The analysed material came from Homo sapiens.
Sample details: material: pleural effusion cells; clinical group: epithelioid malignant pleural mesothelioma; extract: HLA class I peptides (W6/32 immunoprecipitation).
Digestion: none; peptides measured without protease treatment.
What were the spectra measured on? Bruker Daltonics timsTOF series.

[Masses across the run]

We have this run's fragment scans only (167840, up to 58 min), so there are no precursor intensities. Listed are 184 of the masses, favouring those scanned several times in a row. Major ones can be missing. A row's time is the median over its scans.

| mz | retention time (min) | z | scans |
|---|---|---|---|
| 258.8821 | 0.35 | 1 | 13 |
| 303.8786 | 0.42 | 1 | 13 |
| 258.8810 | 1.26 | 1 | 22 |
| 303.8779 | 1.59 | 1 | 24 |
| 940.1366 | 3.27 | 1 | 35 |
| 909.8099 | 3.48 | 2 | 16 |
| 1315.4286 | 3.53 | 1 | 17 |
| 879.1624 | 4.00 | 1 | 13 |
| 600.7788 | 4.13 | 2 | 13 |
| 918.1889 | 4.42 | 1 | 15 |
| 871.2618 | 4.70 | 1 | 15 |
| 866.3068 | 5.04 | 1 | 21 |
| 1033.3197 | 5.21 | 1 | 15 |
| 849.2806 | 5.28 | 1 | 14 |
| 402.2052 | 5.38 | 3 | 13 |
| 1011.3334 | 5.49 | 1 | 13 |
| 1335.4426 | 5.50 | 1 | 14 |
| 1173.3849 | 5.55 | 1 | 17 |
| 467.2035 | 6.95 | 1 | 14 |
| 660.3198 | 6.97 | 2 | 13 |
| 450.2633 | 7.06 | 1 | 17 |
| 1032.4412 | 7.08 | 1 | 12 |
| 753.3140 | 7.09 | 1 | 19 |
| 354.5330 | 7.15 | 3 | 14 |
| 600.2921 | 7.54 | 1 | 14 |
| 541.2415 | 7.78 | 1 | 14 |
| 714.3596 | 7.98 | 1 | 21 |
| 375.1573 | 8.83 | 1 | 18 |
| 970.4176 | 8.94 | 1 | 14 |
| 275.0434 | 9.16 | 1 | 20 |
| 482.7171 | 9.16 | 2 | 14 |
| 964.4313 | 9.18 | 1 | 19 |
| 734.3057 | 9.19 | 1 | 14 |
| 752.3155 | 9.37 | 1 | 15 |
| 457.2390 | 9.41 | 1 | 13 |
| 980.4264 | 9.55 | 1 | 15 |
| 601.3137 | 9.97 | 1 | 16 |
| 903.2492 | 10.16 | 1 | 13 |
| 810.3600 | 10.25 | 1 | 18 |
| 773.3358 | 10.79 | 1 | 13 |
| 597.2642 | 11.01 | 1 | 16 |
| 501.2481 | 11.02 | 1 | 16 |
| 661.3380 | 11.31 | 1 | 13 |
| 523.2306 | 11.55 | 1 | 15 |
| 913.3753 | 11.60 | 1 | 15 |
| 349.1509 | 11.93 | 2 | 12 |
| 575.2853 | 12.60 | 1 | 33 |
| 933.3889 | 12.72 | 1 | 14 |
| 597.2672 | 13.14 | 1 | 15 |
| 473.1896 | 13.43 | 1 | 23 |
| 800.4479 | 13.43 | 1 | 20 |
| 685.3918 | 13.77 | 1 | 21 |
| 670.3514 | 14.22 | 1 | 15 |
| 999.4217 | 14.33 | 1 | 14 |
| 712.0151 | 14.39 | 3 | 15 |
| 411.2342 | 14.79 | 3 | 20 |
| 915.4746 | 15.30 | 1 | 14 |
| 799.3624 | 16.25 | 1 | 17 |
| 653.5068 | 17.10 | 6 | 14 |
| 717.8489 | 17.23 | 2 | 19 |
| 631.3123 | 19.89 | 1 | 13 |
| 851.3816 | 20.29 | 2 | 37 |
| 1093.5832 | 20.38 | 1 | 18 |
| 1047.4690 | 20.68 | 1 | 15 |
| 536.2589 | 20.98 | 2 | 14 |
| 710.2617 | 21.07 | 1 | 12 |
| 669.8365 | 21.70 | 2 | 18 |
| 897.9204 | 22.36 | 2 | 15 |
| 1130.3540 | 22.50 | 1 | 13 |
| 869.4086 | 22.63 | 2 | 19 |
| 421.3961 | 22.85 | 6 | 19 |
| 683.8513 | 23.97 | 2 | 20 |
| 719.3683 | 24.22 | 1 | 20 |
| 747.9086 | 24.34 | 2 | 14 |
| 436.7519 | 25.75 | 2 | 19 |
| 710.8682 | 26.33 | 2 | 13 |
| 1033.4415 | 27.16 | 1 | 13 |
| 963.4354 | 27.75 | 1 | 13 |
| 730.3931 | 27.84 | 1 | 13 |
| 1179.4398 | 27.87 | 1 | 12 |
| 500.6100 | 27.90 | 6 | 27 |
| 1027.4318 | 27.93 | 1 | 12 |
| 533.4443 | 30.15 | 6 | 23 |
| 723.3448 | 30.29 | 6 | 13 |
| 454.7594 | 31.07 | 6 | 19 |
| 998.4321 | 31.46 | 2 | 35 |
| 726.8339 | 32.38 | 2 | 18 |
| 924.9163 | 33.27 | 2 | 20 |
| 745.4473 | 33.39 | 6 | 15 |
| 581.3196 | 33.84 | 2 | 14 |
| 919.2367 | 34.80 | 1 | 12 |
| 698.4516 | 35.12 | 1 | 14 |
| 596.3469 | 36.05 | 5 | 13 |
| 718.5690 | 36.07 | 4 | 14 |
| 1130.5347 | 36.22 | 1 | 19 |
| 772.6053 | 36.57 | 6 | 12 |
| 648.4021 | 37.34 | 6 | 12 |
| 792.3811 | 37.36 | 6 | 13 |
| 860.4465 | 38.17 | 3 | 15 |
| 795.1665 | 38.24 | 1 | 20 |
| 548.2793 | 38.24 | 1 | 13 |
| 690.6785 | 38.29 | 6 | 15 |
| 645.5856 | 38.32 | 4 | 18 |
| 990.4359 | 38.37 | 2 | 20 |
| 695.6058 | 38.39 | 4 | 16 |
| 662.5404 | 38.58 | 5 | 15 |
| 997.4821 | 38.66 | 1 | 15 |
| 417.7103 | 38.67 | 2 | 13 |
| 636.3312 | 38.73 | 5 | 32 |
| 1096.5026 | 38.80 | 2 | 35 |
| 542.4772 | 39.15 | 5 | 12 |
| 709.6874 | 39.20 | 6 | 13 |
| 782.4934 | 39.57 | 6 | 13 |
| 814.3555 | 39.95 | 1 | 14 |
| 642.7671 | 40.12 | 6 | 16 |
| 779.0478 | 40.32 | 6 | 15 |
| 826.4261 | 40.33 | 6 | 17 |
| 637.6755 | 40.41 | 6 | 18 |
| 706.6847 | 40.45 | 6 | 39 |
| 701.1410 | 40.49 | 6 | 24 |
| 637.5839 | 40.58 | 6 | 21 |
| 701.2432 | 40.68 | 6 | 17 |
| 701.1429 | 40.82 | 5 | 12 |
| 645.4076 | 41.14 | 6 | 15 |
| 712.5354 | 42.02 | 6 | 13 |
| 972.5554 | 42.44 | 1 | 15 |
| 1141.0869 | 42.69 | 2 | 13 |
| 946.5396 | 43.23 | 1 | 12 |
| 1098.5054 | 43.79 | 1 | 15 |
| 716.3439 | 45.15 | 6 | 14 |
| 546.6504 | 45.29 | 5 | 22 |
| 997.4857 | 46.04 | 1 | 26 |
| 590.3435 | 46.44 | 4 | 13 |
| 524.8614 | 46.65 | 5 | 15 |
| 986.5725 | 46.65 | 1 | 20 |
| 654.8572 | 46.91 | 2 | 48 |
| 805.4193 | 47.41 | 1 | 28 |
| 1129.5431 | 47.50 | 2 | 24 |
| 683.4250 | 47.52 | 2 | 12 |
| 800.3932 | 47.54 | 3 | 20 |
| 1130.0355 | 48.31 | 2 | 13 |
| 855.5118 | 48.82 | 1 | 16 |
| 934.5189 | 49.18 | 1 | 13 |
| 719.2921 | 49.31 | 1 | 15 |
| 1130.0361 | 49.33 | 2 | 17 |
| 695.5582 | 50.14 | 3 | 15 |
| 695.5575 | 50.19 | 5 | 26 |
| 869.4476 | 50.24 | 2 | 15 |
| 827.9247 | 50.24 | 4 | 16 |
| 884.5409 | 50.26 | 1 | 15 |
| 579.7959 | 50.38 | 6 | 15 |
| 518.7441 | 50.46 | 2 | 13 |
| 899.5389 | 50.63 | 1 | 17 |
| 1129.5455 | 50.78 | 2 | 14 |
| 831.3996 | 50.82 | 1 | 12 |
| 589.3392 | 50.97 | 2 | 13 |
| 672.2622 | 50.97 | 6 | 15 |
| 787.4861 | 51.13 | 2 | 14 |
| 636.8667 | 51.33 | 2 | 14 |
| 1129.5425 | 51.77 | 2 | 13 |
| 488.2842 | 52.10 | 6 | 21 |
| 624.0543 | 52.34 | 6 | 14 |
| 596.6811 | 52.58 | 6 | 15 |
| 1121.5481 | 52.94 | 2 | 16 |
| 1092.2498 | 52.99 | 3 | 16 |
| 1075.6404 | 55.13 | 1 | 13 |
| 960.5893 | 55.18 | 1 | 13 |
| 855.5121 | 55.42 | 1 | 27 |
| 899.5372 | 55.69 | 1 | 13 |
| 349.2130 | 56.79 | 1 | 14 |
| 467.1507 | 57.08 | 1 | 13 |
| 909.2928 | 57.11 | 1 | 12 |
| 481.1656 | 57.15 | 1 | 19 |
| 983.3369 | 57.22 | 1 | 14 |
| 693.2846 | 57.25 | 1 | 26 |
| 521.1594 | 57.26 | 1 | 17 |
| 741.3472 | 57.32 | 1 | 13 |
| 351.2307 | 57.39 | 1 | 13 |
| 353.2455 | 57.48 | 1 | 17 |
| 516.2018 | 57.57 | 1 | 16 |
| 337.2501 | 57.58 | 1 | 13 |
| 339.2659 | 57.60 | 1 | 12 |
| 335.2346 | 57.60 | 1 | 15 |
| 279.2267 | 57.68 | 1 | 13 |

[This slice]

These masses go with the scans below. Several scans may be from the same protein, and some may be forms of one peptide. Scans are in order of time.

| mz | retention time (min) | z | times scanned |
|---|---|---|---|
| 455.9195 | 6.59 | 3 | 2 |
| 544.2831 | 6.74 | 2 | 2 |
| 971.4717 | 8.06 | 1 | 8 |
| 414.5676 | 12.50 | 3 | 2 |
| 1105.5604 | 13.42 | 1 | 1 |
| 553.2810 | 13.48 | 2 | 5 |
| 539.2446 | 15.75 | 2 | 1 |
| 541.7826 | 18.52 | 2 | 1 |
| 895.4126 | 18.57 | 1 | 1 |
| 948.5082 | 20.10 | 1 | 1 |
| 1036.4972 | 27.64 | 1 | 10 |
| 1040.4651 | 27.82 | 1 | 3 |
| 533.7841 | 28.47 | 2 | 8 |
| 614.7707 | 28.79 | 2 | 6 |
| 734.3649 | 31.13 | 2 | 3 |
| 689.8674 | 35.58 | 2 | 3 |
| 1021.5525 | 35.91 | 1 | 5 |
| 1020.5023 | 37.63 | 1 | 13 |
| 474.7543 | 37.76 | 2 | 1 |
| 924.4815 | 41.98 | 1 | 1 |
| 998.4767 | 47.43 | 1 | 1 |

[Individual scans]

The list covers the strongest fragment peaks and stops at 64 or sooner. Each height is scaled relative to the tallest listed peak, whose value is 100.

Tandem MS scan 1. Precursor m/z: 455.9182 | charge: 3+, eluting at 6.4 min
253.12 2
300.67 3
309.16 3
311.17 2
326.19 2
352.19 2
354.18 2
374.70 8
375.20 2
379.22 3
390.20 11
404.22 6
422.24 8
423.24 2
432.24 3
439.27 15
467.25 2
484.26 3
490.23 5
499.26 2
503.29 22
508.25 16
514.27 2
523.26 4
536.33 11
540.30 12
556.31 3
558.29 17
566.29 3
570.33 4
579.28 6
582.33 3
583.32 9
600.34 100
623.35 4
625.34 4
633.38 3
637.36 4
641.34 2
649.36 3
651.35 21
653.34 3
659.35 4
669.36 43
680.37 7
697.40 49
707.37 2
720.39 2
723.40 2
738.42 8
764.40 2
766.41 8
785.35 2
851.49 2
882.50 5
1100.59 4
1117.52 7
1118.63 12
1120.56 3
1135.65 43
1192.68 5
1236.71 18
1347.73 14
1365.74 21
Marked peaks: y3+ 390.20 | y4+ 503.29 | y5+ 600.34 | y5++ 300.67 | y6+ 697.40 | y8+ 882.50 | y10+ 1135.65 | y10+++ 379.22 | y11+ 1236.71 | b4+ 484.26 | b6+ 669.36 | b7+ 766.41 | b8++ 432.24 | y5-H2O+ 582.33 | y5-NH3+ 583.32 | y6-NH3+ 680.37 | y10-NH3+ 1118.63 | b5-H2O+ 523.26 | b6-H2O+ 651.35 | b6-H2O++ 326.19 | b7-H2O++ 374.70 | b7-NH3++ 375.20 | b8-H2O++ 423.24 | a7+ 738.42 | parent+ 1365.74 | PPLN internal 422.24 | PRGK internal 439.27 | PRGKP internal 536.33 | PRGKPP internal 633.38
Assignment: ETPRGKPPLNTR
Match probability: 99%
Other possibilities: n/a
From: Heme oxygenase 1 (HMOX1, P09601)
Probably co-isolated: FGKAPGTPH (2+, m/z 456.24): y2+ 253.12 | y3+ 354.18 | b4+ 404.22 | y5+ 508.25 | b6+ 558.29 | y6+ 579.28 | b7+ 659.35 | y7+ 707.37 | y8+ 764.40

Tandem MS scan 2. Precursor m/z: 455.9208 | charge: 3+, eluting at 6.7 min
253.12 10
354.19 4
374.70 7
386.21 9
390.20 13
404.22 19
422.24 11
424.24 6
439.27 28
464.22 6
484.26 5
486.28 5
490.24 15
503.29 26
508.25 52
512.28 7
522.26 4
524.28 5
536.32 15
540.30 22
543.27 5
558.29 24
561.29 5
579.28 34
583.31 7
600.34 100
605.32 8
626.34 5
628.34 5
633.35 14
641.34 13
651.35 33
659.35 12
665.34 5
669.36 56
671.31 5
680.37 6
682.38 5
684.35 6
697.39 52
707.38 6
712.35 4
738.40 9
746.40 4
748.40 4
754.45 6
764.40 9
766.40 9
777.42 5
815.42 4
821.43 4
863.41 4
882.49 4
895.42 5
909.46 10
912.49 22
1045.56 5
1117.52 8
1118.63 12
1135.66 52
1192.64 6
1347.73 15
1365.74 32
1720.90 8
The same precursor as scan 1 and at about the same time. Recurring here: scan 1's b6+, b7+, y3+, y4+, y5+, y6+ and y10+.
Marked peaks: y3+ 390.20 | y4+ 503.29 | y5+ 600.34 | y6+ 697.39 | y10+ 1135.66 | b6+ 669.36 | b7+ 766.40 | y5-NH3+ 583.31 | y6-NH3+ 680.37 | y10-NH3+ 1118.63 | b6-H2O+ 651.35 | b7-H2O+ 748.40 | b7-H2O++ 374.70 | parent+ 1365.74 | PPLN internal 422.24 | PRGK internal 439.27 | PRGKP internal 536.32
Assignment: ETPRGKPPLNTR
Match probability: 99%
Other possibilities: n/a
From: Heme oxygenase 1 (HMOX1, P09601)
Probably co-isolated: FGKAPGTPH (2+, m/z 456.24): b4+ 404.22 | y5+ 508.25 | b6+ 558.29 | y6+ 579.28 | b7+ 659.35 | y7+ 707.38 | y8+ 764.40

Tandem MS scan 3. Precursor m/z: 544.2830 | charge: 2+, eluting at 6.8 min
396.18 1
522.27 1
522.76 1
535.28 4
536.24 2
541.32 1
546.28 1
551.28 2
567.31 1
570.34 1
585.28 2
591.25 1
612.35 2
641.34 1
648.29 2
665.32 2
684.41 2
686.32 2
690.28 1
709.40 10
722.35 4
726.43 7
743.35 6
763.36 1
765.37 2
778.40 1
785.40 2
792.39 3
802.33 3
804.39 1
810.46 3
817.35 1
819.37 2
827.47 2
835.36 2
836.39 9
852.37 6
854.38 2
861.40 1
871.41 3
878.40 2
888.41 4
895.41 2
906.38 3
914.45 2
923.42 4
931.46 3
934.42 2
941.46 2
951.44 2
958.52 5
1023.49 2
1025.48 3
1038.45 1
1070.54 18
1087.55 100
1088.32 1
Marked peaks: y6+ 726.43 | y7+ 827.47 | y8+ 958.52 | b7+ 785.40 | y4-NH3+ 541.32 | y5-NH3+ 612.35 | y6-NH3+ 709.40 | y7-NH3+ 810.46 | b8-H2O+ 895.41 | parent-H2O++ 535.28 | parent+ 1087.55
Assignment: EMTPAVRQR
Match probability: 90%
Other possibilities: n/a
From: Heme oxygenase 1 (HMOX1, P09601)
Probably co-isolated: HVKDANGNSF (2+, m/z 544.75): b8+ 836.39 | y8+ 852.37 | b9+ 923.42 | y9+ 951.44

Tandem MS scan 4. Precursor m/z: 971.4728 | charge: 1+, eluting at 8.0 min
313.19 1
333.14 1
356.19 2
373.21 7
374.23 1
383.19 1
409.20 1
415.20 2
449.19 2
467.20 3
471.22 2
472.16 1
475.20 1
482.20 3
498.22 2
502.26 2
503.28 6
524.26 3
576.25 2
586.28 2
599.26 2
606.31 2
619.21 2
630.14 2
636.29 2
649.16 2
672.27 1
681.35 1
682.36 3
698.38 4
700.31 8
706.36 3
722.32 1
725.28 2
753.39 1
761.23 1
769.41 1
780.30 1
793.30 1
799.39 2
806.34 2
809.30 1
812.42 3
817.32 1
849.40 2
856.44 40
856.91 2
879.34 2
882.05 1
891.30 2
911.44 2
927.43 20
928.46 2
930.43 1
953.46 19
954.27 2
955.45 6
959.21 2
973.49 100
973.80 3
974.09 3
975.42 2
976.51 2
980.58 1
Marked peaks: y3+ 373.21 | y4+ 502.26 | y6+ 698.38 | y7+ 769.41 | y8+ 856.44 | b6+ 599.26 | b7+ 700.31 | y6-NH3+ 681.35 | parent-H2O+ 953.46 | PVETP internal 524.26
Assignment: DSAPVETPR
Match probability: 99%
Other possibilities: n/a
From: Heme oxygenase 1 (HMOX1, P09601)

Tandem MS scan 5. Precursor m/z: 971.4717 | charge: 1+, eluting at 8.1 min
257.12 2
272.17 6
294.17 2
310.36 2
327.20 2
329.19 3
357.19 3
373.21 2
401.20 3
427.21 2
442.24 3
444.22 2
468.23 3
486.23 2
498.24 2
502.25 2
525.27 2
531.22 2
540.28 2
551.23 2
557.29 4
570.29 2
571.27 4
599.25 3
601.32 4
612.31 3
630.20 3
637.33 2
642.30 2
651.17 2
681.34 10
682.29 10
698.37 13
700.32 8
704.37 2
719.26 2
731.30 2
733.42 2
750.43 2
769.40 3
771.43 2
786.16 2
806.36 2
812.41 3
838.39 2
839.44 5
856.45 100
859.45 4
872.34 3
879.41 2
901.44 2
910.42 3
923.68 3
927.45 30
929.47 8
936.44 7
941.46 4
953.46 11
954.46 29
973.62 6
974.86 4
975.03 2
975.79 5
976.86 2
Same precursor as scan 4 and at about the same time. The peaks in common include that scan's b6+, b7+, y3+, y6+, y7+ and y8+.
Marked peaks: y2+ 272.17 | y3+ 373.21 | y4+ 502.25 | y5+ 601.32 | y6+ 698.37 | y7+ 769.40 | y8+ 856.45 | b6+ 599.25 | b7+ 700.32 | y6-NH3+ 681.34 | b7-H2O+ 682.29 | a6+ 571.27 | parent-H2O+ 953.46 | parent-NH3+ 954.46 | PVET internal 427.21
Assignment: DSAPVETPR
Match probability: 99%
Other possibilities: n/a
From: Heme oxygenase 1 (HMOX1, P09601)

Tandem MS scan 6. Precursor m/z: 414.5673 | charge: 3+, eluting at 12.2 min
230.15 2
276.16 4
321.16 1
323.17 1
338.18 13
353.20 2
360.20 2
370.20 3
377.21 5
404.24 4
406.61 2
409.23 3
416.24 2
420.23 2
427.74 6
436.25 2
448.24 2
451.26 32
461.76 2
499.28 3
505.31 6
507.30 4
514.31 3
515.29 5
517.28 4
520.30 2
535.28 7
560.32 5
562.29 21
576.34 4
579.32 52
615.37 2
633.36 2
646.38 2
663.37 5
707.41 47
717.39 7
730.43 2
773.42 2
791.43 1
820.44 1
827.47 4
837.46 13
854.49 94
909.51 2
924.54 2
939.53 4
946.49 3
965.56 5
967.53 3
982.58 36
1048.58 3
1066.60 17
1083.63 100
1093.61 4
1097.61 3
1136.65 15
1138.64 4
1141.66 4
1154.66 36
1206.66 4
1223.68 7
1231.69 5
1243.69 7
Marked peaks: y2+ 338.18 | y3+ 451.26 | y4+ 579.32 | y5+ 707.41 | y6+ 854.49 | y6++ 427.74 | y7+ 982.58 | y8+ 1083.63 | y9+ 1154.66 | b5+ 535.28 | b6+ 663.37 | b7+ 791.43 | y2-NH3+ 321.16 | y4-NH3+ 562.29 | y6-NH3+ 837.46 | y7-NH3+ 965.56 | y8-NH3+ 1066.60 | y9-H2O+ 1136.65 | b4-H2O+ 370.20 | b5-H2O+ 517.28 | b7-H2O+ 773.42 | TK internal 230.15 | KF internal 276.16 | TKF internal 377.21 | TKFK internal 505.31
Assignment: SATKFKQLYR
Match probability: 99%
Other possibilities: n/a
From: Heme oxygenase 1 (HMOX1, P09601)

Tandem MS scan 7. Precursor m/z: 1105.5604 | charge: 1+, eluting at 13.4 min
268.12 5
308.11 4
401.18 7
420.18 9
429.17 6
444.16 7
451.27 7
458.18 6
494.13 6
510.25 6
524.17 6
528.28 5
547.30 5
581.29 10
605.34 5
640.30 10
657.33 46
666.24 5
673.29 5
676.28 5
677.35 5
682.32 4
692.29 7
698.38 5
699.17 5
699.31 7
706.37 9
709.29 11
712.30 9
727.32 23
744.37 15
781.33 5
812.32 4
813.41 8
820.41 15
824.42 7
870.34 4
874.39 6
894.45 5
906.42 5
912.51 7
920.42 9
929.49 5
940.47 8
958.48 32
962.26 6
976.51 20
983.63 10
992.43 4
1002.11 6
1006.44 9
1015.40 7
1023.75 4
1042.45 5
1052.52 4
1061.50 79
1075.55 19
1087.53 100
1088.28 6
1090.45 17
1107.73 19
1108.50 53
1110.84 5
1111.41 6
Marked peaks: y6+ 706.37 | y7+ 820.41 | y8+ 976.51 | b4+ 528.28 | b5+ 657.33 | b6+ 744.37 | b8+ 940.47 | b5-NH3+ 640.30 | parent-H2O+ 1087.53
Assignment: ERNKESPVF
Match probability: 99%
Other possibilities: n/a
From: Heme oxygenase 1 (HMOX1, P09601)

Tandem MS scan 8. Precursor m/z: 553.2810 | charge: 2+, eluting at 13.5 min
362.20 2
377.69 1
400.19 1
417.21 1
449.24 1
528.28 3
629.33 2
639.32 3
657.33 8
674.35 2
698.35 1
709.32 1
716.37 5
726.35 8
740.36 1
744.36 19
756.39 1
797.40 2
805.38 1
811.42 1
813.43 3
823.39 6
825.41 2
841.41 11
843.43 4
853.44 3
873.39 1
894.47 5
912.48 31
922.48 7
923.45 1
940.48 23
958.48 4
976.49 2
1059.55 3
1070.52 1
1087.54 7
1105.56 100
The same neutral mass as scan 7, at another charge and at about the same time. Shared peaks include scan 7's b4+, b5+, b6+ and b8+.
Marked peaks: y3+ 362.20 | y4+ 449.24 | b3+ 400.19 | b4+ 528.28 | b5+ 657.33 | b6+ 744.36 | b7+ 841.41 | b8+ 940.48 | b5-H2O+ 639.32 | b6-H2O+ 726.35 | b7-H2O+ 823.39 | b8-NH3+ 923.45 | a5+ 629.33 | a6+ 716.37 | a8+ 912.48 | parent+ 1105.56
Assignment: ERNKESPVF
Match probability: 99%
Other possibilities: n/a
From: Heme oxygenase 1 (HMOX1, P09601)

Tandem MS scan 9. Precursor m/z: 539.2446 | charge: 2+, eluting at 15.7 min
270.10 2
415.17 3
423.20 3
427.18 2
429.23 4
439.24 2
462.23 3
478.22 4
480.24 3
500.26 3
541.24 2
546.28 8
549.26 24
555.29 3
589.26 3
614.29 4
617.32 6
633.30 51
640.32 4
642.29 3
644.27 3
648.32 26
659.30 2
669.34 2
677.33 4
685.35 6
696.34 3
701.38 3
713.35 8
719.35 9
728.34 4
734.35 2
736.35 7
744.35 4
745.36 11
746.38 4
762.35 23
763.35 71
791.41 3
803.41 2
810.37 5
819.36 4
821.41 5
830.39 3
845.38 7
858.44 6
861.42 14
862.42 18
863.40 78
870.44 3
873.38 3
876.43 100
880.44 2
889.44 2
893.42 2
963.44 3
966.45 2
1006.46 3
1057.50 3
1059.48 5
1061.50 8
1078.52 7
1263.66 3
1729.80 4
Marked peaks: y4+ 546.28 | y5+ 633.30 | y6+ 762.35 | y7+ 863.40 | y6-H2O+ 744.35 | y7-H2O+ 845.38 | y7-H2O++ 423.20 | b4-H2O+ 427.18
Assignment: DVTESNARW
Match probability: 99%
Other possibilities: n/a
From: Glutamine amidotransferase-like class 1 domain-containing protein 1 (GATD1, Q8NB37)

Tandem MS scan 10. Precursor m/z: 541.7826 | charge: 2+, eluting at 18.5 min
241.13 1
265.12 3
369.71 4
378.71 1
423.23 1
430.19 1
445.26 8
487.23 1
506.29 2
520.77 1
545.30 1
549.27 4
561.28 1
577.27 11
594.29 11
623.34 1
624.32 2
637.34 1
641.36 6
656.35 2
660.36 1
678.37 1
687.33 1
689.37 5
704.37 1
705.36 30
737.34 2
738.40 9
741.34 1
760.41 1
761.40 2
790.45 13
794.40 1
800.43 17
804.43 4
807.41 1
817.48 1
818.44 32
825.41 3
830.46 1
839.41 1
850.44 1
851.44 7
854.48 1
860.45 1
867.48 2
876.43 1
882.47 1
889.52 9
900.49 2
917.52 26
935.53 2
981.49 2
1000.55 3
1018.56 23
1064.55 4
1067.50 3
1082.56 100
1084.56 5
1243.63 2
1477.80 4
Marked peaks: y2+ 265.12 | y4+ 506.29 | y7+ 825.41 | y8+ 981.49 | b4+ 430.19 | b5+ 577.27 | b6+ 705.36 | b7+ 818.44 | b8+ 917.52 | y7-CH4SO+ 761.40 | y7-H2O+ 807.41 | b2-NH3+ 241.13 | b6-H2O+ 687.33 | b7-H2O+ 800.43 | b8-NH3+ 900.49 | a5+ 549.27 | a7+ 790.45 | a8+ 889.52 | parent+ 1082.56
Assignment: TRDGFKLVM(+15.99)
Match probability: 99%
Other possibilities: n/a
From: Heme oxygenase 1 (HMOX1, P09601)

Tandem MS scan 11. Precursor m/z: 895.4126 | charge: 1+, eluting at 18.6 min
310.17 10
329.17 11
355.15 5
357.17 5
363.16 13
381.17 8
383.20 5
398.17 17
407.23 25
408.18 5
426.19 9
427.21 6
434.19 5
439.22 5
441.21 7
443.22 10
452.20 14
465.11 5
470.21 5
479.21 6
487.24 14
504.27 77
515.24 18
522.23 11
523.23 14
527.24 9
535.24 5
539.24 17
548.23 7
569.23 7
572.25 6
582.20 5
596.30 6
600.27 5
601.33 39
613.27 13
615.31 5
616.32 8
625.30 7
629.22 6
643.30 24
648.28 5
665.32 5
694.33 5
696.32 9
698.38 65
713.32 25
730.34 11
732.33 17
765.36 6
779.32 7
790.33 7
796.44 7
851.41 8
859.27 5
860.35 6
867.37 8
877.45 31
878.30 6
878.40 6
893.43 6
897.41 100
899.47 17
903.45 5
Marked peaks: y3+ 381.17 | y4+ 452.20 | y5+ 539.24 | b4+ 357.17 | b6+ 515.24 | b7+ 643.30 | b8+ 730.34 | y3-H2O+ 363.16 | y4-H2O+ 434.19 | y5-NH3+ 522.23 | b5-H2O+ 426.19 | b7-H2O+ 625.30 | b8-NH3+ 713.32 | a4+ 329.17 | a6+ 487.24 | a7+ 615.31 | parent-NH3+ 878.40
Assignment: AEGVSAQSF
Match probability: 99%
Other possibilities: n/a
From: Glutamine amidotransferase-like class 1 domain-containing protein 1 (GATD1, Q8NB37)

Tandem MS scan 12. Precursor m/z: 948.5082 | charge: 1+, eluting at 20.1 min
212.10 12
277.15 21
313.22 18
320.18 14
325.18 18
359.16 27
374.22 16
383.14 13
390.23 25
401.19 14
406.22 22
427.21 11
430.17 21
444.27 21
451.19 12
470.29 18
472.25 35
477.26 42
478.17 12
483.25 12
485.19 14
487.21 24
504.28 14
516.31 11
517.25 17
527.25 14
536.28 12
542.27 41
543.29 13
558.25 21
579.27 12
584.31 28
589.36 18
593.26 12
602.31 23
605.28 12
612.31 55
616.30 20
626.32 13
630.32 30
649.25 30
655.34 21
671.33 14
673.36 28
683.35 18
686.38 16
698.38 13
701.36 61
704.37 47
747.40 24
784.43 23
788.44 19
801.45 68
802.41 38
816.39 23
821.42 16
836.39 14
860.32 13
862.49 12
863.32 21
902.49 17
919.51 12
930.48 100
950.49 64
Marked peaks: y4+ 406.22 | y5+ 477.26 | y7+ 704.37 | y8+ 801.45 | b3+ 359.16 | b4+ 472.25 | b5+ 543.29 | b6+ 630.32 | b7+ 701.36 | b8+ 802.41 | y7-H2O+ 686.38 | b6-H2O+ 612.31 | b7-H2O+ 683.35 | b8-H2O+ 784.43 | a7+ 673.36 | parent-H2O+ 930.48 | PNI internal 325.18 | PNIAS internal 483.25
Assignment: FPNIASATK
Match probability: 99%
Other possibilities: n/a
From: Heme oxygenase 1 (HMOX1, P09601)

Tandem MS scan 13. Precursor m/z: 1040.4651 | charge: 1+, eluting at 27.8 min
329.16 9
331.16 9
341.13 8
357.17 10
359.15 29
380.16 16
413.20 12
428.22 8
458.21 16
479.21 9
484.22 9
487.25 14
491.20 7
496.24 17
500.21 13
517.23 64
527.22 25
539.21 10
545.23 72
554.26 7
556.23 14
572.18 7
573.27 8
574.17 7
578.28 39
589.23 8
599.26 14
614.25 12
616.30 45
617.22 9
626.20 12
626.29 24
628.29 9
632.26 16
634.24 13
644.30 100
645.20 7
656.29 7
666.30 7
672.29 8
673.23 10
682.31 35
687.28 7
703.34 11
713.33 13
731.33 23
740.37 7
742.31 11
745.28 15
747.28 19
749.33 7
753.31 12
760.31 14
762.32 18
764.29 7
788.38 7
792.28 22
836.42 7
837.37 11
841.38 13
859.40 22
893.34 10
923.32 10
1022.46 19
Marked peaks: y4+ 496.24 | y5+ 682.31 | b4+ 359.15 | b5+ 545.23 | b6+ 644.30 | b7+ 731.33 | b8+ 859.40 | y4-NH3+ 479.21 | b5-H2O+ 527.22 | b6-H2O+ 626.29 | b7-H2O+ 713.33 | b8-H2O+ 841.38 | a4+ 331.16 | a5+ 517.23 | a6+ 616.30 | a7+ 703.34 | parent-H2O+ 1022.46 | AAW internal 329.16 | AAWV internal 428.22
Assignment: SEAAWVSQY
Match probability: 99%
Other possibilities: n/a
From: RAD50-interacting protein 1 (RINT1, Q6NUQ1)

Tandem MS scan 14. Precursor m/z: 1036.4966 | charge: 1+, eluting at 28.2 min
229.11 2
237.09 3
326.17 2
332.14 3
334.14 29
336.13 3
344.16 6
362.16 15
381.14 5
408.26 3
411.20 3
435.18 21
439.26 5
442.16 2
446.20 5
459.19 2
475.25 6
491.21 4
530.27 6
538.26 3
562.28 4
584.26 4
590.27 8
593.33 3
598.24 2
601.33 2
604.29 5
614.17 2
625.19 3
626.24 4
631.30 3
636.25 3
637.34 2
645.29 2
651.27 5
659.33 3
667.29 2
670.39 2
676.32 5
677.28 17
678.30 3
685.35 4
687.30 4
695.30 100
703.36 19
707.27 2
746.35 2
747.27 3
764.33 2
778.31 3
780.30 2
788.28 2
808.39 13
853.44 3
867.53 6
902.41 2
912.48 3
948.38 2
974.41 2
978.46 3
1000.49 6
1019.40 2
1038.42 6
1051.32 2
Marked peaks: y2+ 237.09 | y3+ 334.14 | y4+ 435.18 | y5+ 598.24 | y6+ 695.30 | y7+ 808.39 | b2+ 229.11 | b4+ 439.26 | b6+ 703.36 | y6-CH4SO+ 631.30 | y6-H2O+ 677.28 | b6-H2O+ 685.35 | b8-H2O+ 853.44 | PYT-H2O internal 344.16 | PYT internal 362.16 | IPYT internal 475.25
Assignment: EVIPYTPAM(+15.99)
Match probability: 99%
Other possibilities: n/a
From: Heme oxygenase 1 (HMOX1, P09601)

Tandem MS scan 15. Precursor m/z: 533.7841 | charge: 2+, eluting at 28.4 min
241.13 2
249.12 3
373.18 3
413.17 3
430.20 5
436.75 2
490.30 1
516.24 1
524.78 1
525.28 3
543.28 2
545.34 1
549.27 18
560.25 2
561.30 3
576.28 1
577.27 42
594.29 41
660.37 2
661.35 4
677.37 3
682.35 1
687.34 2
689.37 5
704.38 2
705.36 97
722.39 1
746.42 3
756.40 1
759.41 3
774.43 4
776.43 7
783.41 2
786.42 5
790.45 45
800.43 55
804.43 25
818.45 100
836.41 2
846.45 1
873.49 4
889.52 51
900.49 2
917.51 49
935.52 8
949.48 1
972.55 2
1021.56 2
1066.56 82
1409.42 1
Relative to scan 10, this peptide measures about 16.00 Da lighter. Shared peaks include scan 10's b4+, b5+, b6+, b7+ and b8+. Shifted by that mass: that scan's y2+ to 249.12, y4+ to 490.30.
Marked peaks: y2+ 249.12 | y4+ 490.30 | b3+ 373.18 | b4+ 430.20 | b5+ 577.27 | b6+ 705.36 | b7+ 818.45 | b8+ 917.51 | y6-NH3+ 677.37 | b2-NH3+ 241.13 | b4-NH3+ 413.17 | b5-NH3+ 560.25 | b6-H2O+ 687.34 | b7-H2O+ 800.43 | b8-NH3+ 900.49 | a5+ 549.27 | a7+ 790.45 | a8+ 889.52 | parent-H2O++ 524.78 | parent-NH3++ 525.28 | parent+ 1066.56
Assignment: TRDGFKLVM
Match probability: 99%
Other possibilities: n/a
From: Heme oxygenase 1 (HMOX1, P09601)

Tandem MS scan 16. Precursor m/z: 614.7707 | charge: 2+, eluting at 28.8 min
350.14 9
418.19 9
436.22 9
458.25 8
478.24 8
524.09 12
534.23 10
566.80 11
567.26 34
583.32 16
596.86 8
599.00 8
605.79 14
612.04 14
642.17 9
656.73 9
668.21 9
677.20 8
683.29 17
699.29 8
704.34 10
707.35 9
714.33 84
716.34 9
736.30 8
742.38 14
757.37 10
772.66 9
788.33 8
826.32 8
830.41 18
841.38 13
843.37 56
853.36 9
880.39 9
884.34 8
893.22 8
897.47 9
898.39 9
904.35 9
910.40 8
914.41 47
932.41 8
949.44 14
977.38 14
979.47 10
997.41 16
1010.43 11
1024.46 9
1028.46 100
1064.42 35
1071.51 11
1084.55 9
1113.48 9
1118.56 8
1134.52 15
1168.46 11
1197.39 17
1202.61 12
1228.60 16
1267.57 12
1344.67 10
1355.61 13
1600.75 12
Marked peaks: y3+ 436.22 | y4+ 567.26 | y5+ 714.33 | y6+ 843.37 | y7+ 914.41 | y8+ 1028.46 | y8-H2O+ 1010.43
Assignment: AENAEFMRNF
Match probability: 99%
Other possibilities: n/a
From: Heme oxygenase 1 (HMOX1, P09601)

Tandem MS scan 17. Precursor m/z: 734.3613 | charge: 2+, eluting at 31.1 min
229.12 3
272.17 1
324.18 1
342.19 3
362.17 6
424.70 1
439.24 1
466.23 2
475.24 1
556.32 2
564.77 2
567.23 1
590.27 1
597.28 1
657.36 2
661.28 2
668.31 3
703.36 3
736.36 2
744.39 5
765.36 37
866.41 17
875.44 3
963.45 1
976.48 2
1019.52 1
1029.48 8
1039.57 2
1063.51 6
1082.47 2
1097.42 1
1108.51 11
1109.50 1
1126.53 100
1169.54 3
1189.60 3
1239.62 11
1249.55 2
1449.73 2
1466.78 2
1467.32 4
Relative to scan 14, the neutral mass is about 431.22 Da heavier. Shared peaks include that scan's b2+ and b6+. Shifted by that mass: that scan's y2+ to 668.31 (y5+ here), y3+ to 765.36 (y6+ here), y4+ to 866.41 (y7+ here), y5+ to 1029.48 (y8+ here), y6+ to 1126.53 (y9+ here).
Marked peaks: y3+ 466.23 | y4+ 597.28 | y5+ 668.31 | y6+ 765.36 | y7+ 866.41 | y8+ 1029.48 | y9+ 1126.53 | y10+ 1239.62 | b2+ 229.12 | b3+ 342.19 | b4+ 439.24 | b6+ 703.36 | y7-H2O++ 424.70 | y9-H2O+ 1108.51 | y9-NH3+ 1109.50 | b3-H2O+ 324.18 | PYT internal 362.17
Assignment: EVIPYTPAMQRY
Match probability: 99%
Other possibilities: n/a
From: Heme oxygenase 1 (HMOX1, P09601)

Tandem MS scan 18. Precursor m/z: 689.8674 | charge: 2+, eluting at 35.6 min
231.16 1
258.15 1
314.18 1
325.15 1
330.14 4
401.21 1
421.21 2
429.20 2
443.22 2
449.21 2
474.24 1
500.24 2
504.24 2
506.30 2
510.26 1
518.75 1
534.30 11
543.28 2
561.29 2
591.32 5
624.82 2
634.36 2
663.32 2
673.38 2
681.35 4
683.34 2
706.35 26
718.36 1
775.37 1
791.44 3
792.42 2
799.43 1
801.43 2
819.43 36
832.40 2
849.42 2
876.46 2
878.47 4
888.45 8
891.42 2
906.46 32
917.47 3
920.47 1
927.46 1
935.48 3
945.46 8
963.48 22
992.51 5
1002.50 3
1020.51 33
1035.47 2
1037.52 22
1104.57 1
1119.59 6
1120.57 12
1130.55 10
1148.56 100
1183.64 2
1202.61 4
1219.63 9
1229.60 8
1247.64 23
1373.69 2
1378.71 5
Marked peaks: y7+ 673.38 | b2+ 258.15 | b3+ 421.21 | b4+ 534.30 | b5+ 591.32 | b6+ 706.35 | b7+ 819.43 | b8+ 906.46 | b9+ 963.48 | b10+ 1020.51 | b11+ 1148.56 | b12+ 1247.64 | y6-NH3+ 543.28 | y11-NH3+ 1104.57 | b7-H2O+ 801.43 | b7-H2O++ 401.21 | b8-H2O+ 888.45 | b9-H2O+ 945.46 | b10-H2O+ 1002.50 | b11-H2O+ 1130.55 | b12-H2O+ 1229.60 | a4+ 506.30 | a7+ 791.44 | a8+ 878.47 | a9+ 935.48 | a10+ 992.51 | a11+ 1120.57 | a12+ 1219.63 | parent-NH3++ 681.35 | parent+ 1378.71 | SGGQ internal 330.14
Assignment: TRYLGDLSGGQVL
Match probability: 99%
Other possibilities: n/a
From: Heme oxygenase 1 (HMOX1, P09601)

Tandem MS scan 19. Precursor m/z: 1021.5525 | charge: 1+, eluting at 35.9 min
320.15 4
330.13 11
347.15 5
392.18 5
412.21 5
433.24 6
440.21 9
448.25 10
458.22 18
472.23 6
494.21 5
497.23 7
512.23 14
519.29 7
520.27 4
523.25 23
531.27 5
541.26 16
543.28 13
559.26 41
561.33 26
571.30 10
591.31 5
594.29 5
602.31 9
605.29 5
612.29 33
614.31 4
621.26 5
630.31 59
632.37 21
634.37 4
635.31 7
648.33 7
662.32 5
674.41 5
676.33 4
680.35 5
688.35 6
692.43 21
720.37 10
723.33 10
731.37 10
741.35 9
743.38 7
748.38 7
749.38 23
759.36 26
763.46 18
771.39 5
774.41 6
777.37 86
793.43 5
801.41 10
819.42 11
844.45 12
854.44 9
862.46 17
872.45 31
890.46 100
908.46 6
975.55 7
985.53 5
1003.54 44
Marked peaks: y6+ 692.43 | y7+ 763.46 | b3+ 330.13 | b4+ 458.22 | b5+ 559.26 | b6+ 630.31 | b7+ 777.37 | b8+ 890.46 | y6-H2O+ 674.41 | b4-H2O+ 440.21 | b5-H2O+ 541.26 | b6-H2O+ 612.29 | b7-H2O+ 759.36 | b8-H2O+ 872.45 | a5+ 531.27 | a6+ 602.31 | a7+ 749.38 | a8+ 862.46 | parent-H2O+ 1003.54 | TAF internal 320.15 | TAFL internal 433.24 | KTAF internal 448.25
Assignment: EEAKTAFLL
Match probability: 99%
Other possibilities: n/a
From: Heme oxygenase 1 (HMOX1, P09601)

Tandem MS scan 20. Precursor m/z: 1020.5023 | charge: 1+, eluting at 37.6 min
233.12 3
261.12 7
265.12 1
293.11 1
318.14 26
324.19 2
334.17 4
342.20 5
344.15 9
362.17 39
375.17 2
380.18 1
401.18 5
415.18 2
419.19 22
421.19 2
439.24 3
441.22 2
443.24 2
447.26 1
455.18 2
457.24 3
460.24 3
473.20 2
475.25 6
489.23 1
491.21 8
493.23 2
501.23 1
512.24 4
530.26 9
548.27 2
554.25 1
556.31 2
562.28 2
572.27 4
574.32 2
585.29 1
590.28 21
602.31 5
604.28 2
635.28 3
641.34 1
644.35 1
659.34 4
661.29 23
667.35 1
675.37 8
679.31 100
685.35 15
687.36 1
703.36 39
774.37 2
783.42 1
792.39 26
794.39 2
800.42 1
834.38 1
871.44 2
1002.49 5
Against scan 14, this peptide measures about 15.99 Da lighter. The peaks in common include that scan's b6+. Moved by the same mass: scan 14's y3+ to 318.14, y4+ to 419.19, y6+ to 679.31, y7+ to 792.39.
Marked peaks: y3+ 318.14 | y4+ 419.19 | y6+ 679.31 | y7+ 792.39 | b3+ 342.20 | b4+ 439.24 | b5+ 602.31 | b6+ 703.36 | b7+ 800.42 | b8+ 871.44 | y4-H2O+ 401.18 | y6-H2O+ 661.29 | y7-H2O+ 774.37 | b6-H2O+ 685.35 | a5+ 574.32 | a6+ 675.37 | parent-H2O+ 1002.49 | PY-CO internal 233.12 | PY internal 261.12 | YT internal 265.12 | PYT-H2O internal 344.15 | PYT internal 362.17 | IPYT internal 475.25 | PYTPA internal 530.26
Assignment: EVIPYTPAM
Match probability: 99%
Other possibilities: n/a
From: Heme oxygenase 1 (HMOX1, P09601)

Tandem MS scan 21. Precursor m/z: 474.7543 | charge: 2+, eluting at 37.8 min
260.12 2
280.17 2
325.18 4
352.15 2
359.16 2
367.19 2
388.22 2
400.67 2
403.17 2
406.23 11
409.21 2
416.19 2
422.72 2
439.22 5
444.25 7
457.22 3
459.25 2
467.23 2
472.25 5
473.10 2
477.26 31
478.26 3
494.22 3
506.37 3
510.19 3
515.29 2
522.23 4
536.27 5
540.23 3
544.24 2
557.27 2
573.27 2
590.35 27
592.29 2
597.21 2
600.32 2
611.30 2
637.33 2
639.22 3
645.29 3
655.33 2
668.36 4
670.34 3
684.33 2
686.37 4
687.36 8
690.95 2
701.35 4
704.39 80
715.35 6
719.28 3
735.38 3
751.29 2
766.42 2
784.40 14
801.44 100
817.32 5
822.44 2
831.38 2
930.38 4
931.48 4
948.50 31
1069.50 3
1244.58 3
The same neutral mass as scan 12, in a different charge state, but 18 min later. Recurring here: scan 12's b3+, b4+, b7+, y4+, y5+, y7+ and y8+.
Marked peaks: y4+ 406.23 | y5+ 477.26 | y6+ 590.35 | y7+ 704.39 | y8+ 801.44 | b3+ 359.16 | b4+ 472.25 | b7+ 701.35 | y4-H2O+ 388.22 | y5-H2O+ 459.25 | y7-H2O+ 686.37 | y7-NH3+ 687.36 | b7-NH3+ 684.33 | b8-H2O+ 784.40 | a4+ 444.25 | parent+ 948.50 | SAT internal 260.12 | PNI internal 325.18
Assignment: FPNIASATK
Match probability: 99%
Other possibilities: n/a
From: Heme oxygenase 1 (HMOX1, P09601)

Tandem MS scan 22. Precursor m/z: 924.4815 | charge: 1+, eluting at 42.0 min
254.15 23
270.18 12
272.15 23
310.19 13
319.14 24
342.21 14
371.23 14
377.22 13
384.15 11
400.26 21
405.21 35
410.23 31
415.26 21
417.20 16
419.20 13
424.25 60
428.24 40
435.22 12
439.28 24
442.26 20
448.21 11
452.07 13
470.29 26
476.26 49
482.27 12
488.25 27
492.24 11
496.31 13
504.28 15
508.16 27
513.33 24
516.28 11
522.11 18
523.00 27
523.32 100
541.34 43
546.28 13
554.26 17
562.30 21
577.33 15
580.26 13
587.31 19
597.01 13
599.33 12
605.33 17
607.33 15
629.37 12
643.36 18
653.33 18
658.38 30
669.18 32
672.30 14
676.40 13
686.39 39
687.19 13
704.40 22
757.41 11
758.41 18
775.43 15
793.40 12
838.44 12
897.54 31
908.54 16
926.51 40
Marked peaks: y3+ 384.15 | y5+ 554.26 | y6+ 653.33 | b3+ 272.15 | b4+ 371.23 | b5+ 428.24 | b6+ 541.34 | b7+ 704.40 | b8+ 775.43 | b5-H2O+ 410.23 | b6-H2O+ 523.32 | b7-H2O+ 686.39 | b8-H2O+ 757.41 | a5+ 400.26 | a6+ 513.33 | a7+ 676.40 | VAV internal 270.18 | GLYA internal 405.21
Assignment: TVAVGLYAM
Match probability: 99%
Other possibilities: n/a
From: Heme oxygenase 1 (HMOX1, P09601)

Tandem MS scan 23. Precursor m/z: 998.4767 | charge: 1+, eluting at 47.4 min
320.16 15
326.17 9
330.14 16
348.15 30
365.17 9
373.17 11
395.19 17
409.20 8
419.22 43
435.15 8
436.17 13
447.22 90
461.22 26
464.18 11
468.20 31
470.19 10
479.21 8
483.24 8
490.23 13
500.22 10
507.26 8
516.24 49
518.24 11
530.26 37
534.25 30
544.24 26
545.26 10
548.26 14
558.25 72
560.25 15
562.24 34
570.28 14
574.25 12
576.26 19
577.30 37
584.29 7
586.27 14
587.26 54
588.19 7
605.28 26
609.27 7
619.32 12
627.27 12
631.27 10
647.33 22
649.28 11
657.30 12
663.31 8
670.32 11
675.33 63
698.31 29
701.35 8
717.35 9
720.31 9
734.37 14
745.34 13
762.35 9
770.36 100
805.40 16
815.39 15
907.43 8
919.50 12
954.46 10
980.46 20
Marked peaks: y5+ 586.27 | y7+ 770.36 | b3+ 326.17 | b5+ 576.26 | b6+ 675.33 | b7+ 762.35 | b4-H2O+ 395.19 | b5-H2O+ 558.25 | b6-H2O+ 657.30 | b8-H2O+ 815.39 | a5+ 548.26 | a6+ 647.33 | a7+ 734.37 | parent-H2O+ 980.46 | PSY-H2O internal 330.14 | PSY internal 348.15 | PSYV internal 447.22 | PSYVS internal 534.25 | PSYVSA internal 605.28
Assignment: DLPSYVSAF
Match probability: 99%
Other possibilities: n/a
From: RAD50-interacting protein 1 (RINT1, Q6NUQ1)

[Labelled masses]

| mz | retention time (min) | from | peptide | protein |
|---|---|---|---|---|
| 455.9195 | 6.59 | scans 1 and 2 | ETPRGKPPLNTR | HMOX1 |
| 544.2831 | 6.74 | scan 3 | EMTPAVRQR | HMOX1 |
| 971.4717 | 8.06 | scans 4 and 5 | DSAPVETPR | HMOX1 |
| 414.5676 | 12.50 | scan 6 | SATKFKQLYR | HMOX1 |
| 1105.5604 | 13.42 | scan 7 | ERNKESPVF | HMOX1 |
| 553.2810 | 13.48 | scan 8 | ERNKESPVF | HMOX1 |
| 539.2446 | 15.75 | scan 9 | DVTESNARW | GATD1 |
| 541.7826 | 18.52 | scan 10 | TRDGFKLVM(+15.99) | HMOX1 |
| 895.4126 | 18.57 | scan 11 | AEGVSAQSF | GATD1 |
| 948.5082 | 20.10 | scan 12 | FPNIASATK | HMOX1 |
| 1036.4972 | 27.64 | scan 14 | EVIPYTPAM(+15.99) | HMOX1 |
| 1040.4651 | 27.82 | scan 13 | SEAAWVSQY | RINT1 |
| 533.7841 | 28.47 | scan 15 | TRDGFKLVM | HMOX1 |
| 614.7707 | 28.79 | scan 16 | AENAEFMRNF | HMOX1 |
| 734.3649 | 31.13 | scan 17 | EVIPYTPAMQRY | HMOX1 |
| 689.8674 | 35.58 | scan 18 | TRYLGDLSGGQVL | HMOX1 |
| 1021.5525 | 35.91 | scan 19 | EEAKTAFLL | HMOX1 |
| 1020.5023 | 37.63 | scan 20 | EVIPYTPAM | HMOX1 |
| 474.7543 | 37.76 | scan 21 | FPNIASATK | HMOX1 |
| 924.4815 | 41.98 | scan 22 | TVAVGLYAM | HMOX1 |
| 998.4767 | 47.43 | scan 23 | DLPSYVSAF | RINT1 |

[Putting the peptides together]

- Scans 1, 2, 3, 4, 5, 6, 7, 8, 10, 12, 14, 15, 16, 17, 18, 19, 20, 21 and 22: 13 peptides of Heme oxygenase 1 (HMOX1, P09601). These scans cover residues 28-37, 43-51, 66-74, 103-114, 135-147, 169-183, 190-198, 201-209, 246-262 and 280-288 of its 288 residues.
- Scans 9 and 11: 2 peptides of Glutamine amidotransferase-like class 1 domain-containing protein 1 (GATD1, Q8NB37). These scans cover residues 20-28 and 55-63 of its 220 residues.
- Scans 13 and 23: 2 peptides of RAD50-interacting protein 1 (RINT1, Q6NUQ1). These scans cover residues 51-59 and 456-464 of its 792 residues.